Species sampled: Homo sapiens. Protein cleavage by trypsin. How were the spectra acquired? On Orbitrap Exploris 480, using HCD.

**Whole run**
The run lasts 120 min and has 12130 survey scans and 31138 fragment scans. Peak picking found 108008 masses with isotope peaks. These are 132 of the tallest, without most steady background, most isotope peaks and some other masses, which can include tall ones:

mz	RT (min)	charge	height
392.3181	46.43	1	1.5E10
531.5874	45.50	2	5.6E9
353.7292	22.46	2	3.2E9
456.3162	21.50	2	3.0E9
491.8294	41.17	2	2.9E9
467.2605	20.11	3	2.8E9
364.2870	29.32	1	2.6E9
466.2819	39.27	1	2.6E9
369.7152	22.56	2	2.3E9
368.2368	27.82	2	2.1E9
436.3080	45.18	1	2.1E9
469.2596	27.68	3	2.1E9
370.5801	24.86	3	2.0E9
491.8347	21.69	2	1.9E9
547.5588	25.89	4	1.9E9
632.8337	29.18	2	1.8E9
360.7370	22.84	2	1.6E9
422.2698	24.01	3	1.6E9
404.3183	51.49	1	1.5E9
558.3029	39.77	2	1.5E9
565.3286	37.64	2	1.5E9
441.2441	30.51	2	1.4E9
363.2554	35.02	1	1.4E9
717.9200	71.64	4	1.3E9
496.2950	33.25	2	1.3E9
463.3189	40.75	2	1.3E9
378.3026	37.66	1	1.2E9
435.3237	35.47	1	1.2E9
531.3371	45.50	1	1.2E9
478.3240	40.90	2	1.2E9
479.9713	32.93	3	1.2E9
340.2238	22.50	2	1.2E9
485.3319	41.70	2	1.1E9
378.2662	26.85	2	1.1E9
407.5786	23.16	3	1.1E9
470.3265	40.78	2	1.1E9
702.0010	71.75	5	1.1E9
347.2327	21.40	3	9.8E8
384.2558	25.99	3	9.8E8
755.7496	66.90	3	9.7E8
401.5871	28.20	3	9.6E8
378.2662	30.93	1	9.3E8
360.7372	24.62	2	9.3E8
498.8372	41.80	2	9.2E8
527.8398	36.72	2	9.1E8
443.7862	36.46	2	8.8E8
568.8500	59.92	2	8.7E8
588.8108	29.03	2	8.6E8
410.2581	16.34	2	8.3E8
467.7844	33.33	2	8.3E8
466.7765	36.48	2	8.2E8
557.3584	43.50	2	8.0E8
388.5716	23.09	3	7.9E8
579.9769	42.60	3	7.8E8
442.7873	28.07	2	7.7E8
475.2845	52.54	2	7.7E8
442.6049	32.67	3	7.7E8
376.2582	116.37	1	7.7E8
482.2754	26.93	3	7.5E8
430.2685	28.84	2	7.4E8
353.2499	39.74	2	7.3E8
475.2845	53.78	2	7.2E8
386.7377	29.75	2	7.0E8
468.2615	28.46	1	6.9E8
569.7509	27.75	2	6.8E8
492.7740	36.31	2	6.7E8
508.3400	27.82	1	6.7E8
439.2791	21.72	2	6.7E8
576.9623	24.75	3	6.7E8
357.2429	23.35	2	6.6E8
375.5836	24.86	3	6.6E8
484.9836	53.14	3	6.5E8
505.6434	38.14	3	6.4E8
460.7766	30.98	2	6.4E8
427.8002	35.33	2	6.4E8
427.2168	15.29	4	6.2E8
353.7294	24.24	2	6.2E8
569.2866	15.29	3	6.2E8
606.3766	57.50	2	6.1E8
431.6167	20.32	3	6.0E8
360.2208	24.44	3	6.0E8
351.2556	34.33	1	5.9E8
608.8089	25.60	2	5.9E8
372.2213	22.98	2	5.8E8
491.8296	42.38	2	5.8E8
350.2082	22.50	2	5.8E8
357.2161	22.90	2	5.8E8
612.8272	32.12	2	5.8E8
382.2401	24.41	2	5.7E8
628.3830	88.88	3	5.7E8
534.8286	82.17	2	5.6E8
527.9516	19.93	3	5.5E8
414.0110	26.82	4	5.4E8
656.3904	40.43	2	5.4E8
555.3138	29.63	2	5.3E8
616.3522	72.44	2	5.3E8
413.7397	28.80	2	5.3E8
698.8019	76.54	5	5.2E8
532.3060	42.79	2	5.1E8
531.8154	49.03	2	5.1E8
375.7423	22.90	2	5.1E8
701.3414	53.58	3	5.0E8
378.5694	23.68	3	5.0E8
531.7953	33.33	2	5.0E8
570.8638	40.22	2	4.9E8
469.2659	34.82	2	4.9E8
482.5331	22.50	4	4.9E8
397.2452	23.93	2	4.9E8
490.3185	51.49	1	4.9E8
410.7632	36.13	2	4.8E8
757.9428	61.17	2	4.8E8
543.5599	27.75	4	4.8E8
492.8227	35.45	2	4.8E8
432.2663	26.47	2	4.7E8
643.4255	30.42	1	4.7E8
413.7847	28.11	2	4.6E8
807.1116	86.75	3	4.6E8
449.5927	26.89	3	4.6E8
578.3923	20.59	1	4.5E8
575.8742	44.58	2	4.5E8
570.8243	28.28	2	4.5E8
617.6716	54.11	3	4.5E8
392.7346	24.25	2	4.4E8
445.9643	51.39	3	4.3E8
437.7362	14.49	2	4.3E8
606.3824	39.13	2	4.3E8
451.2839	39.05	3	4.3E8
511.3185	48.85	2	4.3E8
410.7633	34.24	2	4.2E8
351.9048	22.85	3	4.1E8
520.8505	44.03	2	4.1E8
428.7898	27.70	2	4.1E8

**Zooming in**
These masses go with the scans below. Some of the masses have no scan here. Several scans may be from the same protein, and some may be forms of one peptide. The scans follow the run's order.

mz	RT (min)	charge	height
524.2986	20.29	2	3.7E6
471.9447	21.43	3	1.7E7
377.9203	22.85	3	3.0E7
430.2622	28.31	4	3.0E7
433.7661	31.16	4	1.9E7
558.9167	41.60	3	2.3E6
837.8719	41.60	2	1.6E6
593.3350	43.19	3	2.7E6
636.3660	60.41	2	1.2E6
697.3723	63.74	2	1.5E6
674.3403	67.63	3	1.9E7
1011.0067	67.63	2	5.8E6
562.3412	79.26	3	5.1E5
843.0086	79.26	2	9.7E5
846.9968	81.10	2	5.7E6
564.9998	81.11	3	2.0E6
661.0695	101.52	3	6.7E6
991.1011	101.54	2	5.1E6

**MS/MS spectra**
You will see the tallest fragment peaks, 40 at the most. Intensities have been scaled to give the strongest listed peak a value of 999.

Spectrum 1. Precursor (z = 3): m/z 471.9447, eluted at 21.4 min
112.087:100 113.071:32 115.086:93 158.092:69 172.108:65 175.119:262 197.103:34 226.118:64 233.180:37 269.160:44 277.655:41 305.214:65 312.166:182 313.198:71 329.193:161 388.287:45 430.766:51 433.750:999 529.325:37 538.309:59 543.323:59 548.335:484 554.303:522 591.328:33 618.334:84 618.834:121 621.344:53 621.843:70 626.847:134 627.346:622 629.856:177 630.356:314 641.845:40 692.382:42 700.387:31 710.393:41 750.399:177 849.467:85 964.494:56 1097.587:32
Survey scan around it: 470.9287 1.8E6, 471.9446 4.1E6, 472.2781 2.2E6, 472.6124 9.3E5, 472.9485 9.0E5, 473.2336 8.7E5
Peak identities:
175.12  y(1) +R
329.19  y(3) +PG
554.30  y(5) +PQ
277.66  y(5)^2
433.75  y(8)^2 +VGR
548.34  b(2) +(tmtpro)-KD
430.77  b(5)^2 +VGR
543.32  b(7)^2 +PQ
158.09  y(1)-NH3
312.17  y(3)-NH3
750.40  y(7)-NH3
849.47  y(8)-NH3
964.49  y(9)-NH3
226.12  int PQ
313.20  int VGR
112.09  immonium R-NH3
305.21  cleaved tag
Proposed sequence: (tmtpro)-KDVGRPQPGR (0.40) / K(tmtpro)DVGRPQPGR (0.40)
The fragments leave the site open.

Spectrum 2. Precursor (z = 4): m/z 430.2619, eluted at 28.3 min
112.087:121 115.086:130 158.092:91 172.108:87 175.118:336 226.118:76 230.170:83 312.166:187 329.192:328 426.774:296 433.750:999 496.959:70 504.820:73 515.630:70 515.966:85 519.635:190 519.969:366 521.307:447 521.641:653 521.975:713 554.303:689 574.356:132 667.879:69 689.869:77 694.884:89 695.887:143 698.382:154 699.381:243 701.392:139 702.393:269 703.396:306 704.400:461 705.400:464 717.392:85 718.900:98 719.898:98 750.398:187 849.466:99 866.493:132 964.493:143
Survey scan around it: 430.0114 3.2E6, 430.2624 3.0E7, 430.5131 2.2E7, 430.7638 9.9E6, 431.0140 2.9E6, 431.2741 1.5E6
Peak identities:
175.12  y(1) +R
329.19  y(3) +PG
554.30  y(5) +PQ
866.49  y(8) +VGR
433.75  y(8)^2
426.77  b(2)^2 +(tmtpro)-K(tmtpro)D
504.82  b(4)^2 +VG
158.09  y(1)-NH3
312.17  y(3)-NH3
750.40  y(7)-NH3
849.47  y(8)-NH3
964.49  y(9)-NH3
574.36  b(5)-NH3^2
112.09  immonium R-NH3
Proposed sequence: (tmtpro)-K(tmtpro)DVGRPQPGR (0.99)

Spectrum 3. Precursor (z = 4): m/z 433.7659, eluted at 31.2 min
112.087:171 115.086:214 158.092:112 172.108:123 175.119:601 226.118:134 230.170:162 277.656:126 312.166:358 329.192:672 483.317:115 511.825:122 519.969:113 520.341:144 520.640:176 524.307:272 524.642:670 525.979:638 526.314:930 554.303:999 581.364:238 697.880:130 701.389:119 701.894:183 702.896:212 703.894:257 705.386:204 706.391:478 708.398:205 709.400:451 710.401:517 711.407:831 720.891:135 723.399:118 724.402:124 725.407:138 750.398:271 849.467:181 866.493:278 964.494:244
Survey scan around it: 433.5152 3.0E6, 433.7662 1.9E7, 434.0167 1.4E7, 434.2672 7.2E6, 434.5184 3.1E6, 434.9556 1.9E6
Peak identities: nothing assigned
Proposed sequence: unknown

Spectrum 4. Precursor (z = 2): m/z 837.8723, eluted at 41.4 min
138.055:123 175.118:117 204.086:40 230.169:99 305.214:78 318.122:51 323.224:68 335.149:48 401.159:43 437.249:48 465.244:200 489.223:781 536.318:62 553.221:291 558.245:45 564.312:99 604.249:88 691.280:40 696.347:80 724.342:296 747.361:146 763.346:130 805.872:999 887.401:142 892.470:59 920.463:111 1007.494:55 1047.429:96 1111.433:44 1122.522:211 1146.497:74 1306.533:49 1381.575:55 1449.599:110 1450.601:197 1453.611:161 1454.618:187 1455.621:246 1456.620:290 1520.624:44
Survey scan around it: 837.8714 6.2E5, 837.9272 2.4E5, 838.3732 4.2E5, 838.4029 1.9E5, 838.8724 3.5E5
Peak identities:
175.12  y(1) +R
335.15  y(2) +C(cam)
553.22  y(4) +AM(ox)
1111.43  y(9)
465.24  b(1) +(tmtpro)-C(cam)
564.31  b(2) +V
724.34  b(3) +C(cam)
920.46  b(5) +PV
1007.49  b(6) +S
1122.52  b(7) +N(deam)
318.12  y(2)-NH3
489.22  y(4)-CH4SO
604.25  y(5)-CH4SO
691.28  y(6)-CH4SO
887.40  y(8)-CH4SO
1047.43  y(9)-CH4SO
1146.50  y(10)-CH4SO
437.25  a(1)
536.32  a(2)
696.35  a(3)
892.47  a(5)
805.87  precursor-CH4SO^2
305.21  cleaved tag
Proposed sequence: (tmtpro)-C(cam)VC(cam)PVSN(deam)AM(ox)C(cam)R (0.99)

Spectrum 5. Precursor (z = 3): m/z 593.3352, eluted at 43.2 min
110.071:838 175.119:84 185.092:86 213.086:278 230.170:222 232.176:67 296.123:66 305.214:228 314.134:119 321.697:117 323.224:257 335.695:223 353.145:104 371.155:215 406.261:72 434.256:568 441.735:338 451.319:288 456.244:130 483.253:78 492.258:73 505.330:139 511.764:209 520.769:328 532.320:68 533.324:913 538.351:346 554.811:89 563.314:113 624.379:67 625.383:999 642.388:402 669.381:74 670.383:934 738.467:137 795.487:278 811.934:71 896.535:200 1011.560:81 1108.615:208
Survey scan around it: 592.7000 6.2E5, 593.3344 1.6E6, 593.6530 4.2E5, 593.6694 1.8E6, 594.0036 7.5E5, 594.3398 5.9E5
Peak identities:
451.32  y(1) +K(tmtpro)
538.35  y(2) +S
625.38  y(3) +S
738.47  y(4) +I
795.49  y(5) +G
896.54  y(6) +T
1011.56  y(7) +D
1108.62  y(8) +P
554.81  y(8)^2
434.26  b(1) +(tmtpro)-Q(deam)
533.32  b(2) +V
670.38  b(3) +H
335.70  b(3)^2
441.74  b(5)^2 +PD
492.26  b(6)^2 +T
520.77  b(7)^2 +G
483.25  b(6)-H2O^2
511.76  b(7)-H2O^2
406.26  a(1)
505.33  a(2)
642.39  a(3)
185.09  int PD-CO
213.09  int PD
296.12  int PDT-H2O
314.13  int PDT
371.16  int PDTG
110.07  immonium H
305.21  cleaved tag
Proposed sequence: (tmtpro)-Q(deam)VHPDTGISSK(tmtpro) (0.99)

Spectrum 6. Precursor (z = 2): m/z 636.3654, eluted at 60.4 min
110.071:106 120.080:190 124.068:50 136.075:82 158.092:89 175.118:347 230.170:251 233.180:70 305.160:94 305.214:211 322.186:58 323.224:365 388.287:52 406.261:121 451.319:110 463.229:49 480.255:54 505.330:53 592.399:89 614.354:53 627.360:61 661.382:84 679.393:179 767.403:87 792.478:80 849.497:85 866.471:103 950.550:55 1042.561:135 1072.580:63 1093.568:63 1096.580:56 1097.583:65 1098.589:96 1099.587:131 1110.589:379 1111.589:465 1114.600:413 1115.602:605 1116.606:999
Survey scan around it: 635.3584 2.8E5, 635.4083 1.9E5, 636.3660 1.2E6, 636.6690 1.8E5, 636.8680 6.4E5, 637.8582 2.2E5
Peak identities:
175.12  y(1) +R
322.19  y(2) +F
480.26  y(4) +GT
767.40  y(7) +SSI
866.47  y(8) +V
406.26  b(1) +(tmtpro)-T
505.33  b(2) +V
679.39  b(4) +SS
792.48  b(5) +I
849.50  b(6) +G
950.55  b(7) +T
158.09  y(1)-NH3
305.16  y(2)-NH3
463.23  y(4)-NH3
661.38  b(4)-H2O
627.36  precursor-H2O^2
120.08  immonium F
305.21  cleaved tag
Proposed sequence: (tmtpro)-TVSSIGTFR (0.99)

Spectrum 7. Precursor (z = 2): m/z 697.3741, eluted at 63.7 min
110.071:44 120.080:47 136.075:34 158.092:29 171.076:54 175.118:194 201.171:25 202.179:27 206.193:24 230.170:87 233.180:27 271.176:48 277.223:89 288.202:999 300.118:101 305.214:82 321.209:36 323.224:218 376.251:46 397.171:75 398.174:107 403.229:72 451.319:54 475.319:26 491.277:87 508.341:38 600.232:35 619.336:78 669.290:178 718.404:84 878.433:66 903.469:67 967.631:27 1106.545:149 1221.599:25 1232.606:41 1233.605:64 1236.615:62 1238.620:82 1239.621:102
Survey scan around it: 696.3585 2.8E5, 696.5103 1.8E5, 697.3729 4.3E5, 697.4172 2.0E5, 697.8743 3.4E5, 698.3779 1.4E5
Peak identities:
175.12  y(1) +R
288.20  y(2) +L
403.23  y(3) +N(deam)
903.47  y(7)
376.25  b(1) +(tmtpro)-A
491.28  b(2) +D
619.34  b(3) +Q
718.40  b(4) +V
878.43  b(5) +C(cam)
1106.55  b(7) +IN(deam)
158.09  y(1)-NH3
271.18  y(2)-NH3
305.21  cleaved tag
Proposed sequence: (tmtpro)-ADQVC(cam)IN(deam)LR (0.99)

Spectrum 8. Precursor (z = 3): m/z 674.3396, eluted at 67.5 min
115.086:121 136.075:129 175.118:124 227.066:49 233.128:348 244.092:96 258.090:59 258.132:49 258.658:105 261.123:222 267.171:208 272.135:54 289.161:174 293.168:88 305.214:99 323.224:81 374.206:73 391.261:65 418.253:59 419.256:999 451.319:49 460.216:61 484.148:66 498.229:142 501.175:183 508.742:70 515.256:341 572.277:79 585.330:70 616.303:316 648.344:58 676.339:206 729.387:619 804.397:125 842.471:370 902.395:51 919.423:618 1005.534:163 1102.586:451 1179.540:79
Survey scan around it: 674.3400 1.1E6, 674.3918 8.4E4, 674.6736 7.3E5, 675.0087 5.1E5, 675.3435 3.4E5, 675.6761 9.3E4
Peak identities:
175.12  y(1) +R
289.16  y(2) +N
515.26  y(4) +PE
258.13  y(4)^2
616.30  y(5) +T
729.39  y(6) +L
842.47  y(7) +I
1005.53  y(8) +Y
1102.59  y(9) +P
419.26  b(1) +(tmtpro)-N
676.34  b(3) +PC(cam)
804.40  b(4) +Q
919.42  b(5) +D
1179.54  b(7) +PY
272.14  y(2)-NH3
498.23  y(4)-NH3
902.40  b(5)-NH3
391.26  a(1)
648.34  a(3)
233.13  int PY-CO
244.09  int QD
258.09  int PC(cam)
261.12  int PY
374.21  int PYI
501.18  int PC(cam)QD
136.08  immonium Y
305.21  cleaved tag
Proposed sequence: (tmtpro)-NPC(cam)QDPYILTPENR (0.99)

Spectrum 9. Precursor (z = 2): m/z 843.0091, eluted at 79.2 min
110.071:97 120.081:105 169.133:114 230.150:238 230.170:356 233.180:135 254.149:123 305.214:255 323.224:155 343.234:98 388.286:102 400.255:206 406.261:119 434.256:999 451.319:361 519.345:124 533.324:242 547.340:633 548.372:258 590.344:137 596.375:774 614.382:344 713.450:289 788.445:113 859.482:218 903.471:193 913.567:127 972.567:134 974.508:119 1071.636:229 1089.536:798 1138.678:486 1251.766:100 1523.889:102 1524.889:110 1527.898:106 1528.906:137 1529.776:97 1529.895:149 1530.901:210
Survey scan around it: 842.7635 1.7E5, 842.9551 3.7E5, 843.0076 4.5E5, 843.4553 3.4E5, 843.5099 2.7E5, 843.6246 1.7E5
Peak identities:
451.32  y(1) +K(tmtpro)
614.38  y(2) +Y
713.45  y(3) +V
913.57  y(5) +SI
1138.68  y(7) +PQ
1251.77  y(8) +L
434.26  b(1) +(tmtpro)-E
547.34  b(2) +L
859.48  b(5) +PQS
972.57  b(6) +I
1071.64  b(7) +V
596.38  y(2)-H2O
406.26  a(1)
519.35  a(2)
305.21  cleaved tag
Proposed sequence: (tmtpro)-ELPQSIVYK(tmtpro) (0.99)

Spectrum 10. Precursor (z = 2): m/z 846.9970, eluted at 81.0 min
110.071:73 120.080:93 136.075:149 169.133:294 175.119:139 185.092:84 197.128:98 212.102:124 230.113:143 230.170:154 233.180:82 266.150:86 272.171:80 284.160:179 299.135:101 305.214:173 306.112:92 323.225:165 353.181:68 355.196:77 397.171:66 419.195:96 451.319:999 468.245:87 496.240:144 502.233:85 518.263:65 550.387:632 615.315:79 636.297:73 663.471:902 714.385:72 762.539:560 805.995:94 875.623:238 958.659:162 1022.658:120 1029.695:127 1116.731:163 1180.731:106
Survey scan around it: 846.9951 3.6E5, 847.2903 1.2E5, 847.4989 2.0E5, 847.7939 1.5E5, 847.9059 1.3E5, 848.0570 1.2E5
Peak identities:
451.32  y(1) +K(tmtpro)
550.39  y(2) +V
663.47  y(3) +L
762.54  y(4) +V
875.62  y(5) +L
1022.66  y(6) +M(ox)
1180.73  y(8) +SA
230.11  b(2) +QT
958.66  y(6)-CH4SO
1029.70  y(7)-CH4SO
1116.73  y(8)-CH4SO
212.10  b(2)-H2O
299.14  b(3)-H2O
397.17  b(4)-NH3
496.24  b(5)-NH3
169.13  int PV-CO
185.09  int SP
197.13  int PV
266.15  int SPV-H2O
284.16  int SPV
306.11  int SAM(ox)
355.20  int PVSA
419.20  int SAM(ox)L
502.23  int PVSAM(ox)
615.32  int PVSAM(ox)L
305.21  cleaved tag
Proposed sequence: QTSPVSAM(ox)LVLVK(tmtpro) (0.99)

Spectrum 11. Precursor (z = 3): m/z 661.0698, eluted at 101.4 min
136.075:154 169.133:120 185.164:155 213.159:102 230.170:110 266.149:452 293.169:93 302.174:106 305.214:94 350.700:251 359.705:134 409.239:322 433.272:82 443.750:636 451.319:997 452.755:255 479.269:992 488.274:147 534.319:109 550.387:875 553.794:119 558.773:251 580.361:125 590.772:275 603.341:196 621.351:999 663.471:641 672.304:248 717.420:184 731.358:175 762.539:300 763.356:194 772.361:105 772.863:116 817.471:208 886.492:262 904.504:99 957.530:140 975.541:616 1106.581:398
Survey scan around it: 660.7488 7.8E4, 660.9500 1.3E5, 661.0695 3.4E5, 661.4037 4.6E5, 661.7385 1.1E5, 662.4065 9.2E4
Against scan 10, this peptide measures about 288.21 Da heavier. The peaks in common include that scan's y(1), y(2), y(3) and y(4).
Peak identities:
451.32  y(1) +K(tmtpro)
550.39  y(2) +V
663.47  y(3) +L
762.54  y(4) +V
433.27  b(1) +(tmtpro)-Q
534.32  b(2) +T
621.35  b(3) +S
817.47  b(5) +PV
904.50  b(6) +S
975.54  b(7) +A
1106.58  b(8) +M
603.34  b(3)-H2O
886.49  b(6)-H2O
957.53  b(7)-H2O
185.16  int LV-CO
213.16  int LV
305.21  cleaved tag
Proposed sequence: (tmtpro)-QTSPVSAMLVLVK(tmtpro) (0.99)

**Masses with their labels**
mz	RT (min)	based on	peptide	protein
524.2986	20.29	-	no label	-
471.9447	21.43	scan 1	(tmtpro)-KDVGRPQPGR (only a guess)	TAGLN2, if the peptide is right
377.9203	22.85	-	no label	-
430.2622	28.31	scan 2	(tmtpro)-K(tmtpro)DVGRPQPGR	TAGLN2
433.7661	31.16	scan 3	no label	-
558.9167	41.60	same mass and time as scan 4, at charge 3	(tmtpro)-C(cam)VC(cam)PVSN(deam)AM(ox)C(cam)R	EFEMP1
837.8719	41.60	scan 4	(tmtpro)-C(cam)VC(cam)PVSN(deam)AM(ox)C(cam)R	EFEMP1
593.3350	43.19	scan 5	(tmtpro)-Q(deam)VHPDTGISSK(tmtpro)	H2BC12 (or a close relative)
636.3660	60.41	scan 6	(tmtpro)-TVSSIGTFR	EFEMP1
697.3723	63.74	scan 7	(tmtpro)-ADQVC(cam)IN(deam)LR	EFEMP1
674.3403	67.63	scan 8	(tmtpro)-NPC(cam)QDPYILTPENR	EFEMP1
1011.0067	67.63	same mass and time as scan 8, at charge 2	(tmtpro)-NPC(cam)QDPYILTPENR	EFEMP1
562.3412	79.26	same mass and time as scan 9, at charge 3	(tmtpro)-ELPQSIVYK(tmtpro)	EFEMP1
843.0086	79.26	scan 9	(tmtpro)-ELPQSIVYK(tmtpro)	EFEMP1
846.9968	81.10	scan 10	QTSPVSAM(ox)LVLVK(tmtpro)	EFEMP1
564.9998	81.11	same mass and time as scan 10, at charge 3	QTSPVSAM(ox)LVLVK(tmtpro)	EFEMP1
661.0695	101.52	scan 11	(tmtpro)-QTSPVSAMLVLVK(tmtpro)	EFEMP1
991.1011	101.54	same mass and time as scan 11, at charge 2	(tmtpro)-QTSPVSAMLVLVK(tmtpro)	EFEMP1

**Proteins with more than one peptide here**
- Scans 4, 6, 7, 8, 9, 10 and 11: 6 peptides of EGF-containing fibulin-like extracellular matrix protein 1 (EFEMP1, Q12805). These scans cover residues 186-194, 363-396, 441-453 and 469-477 of its 493 residues.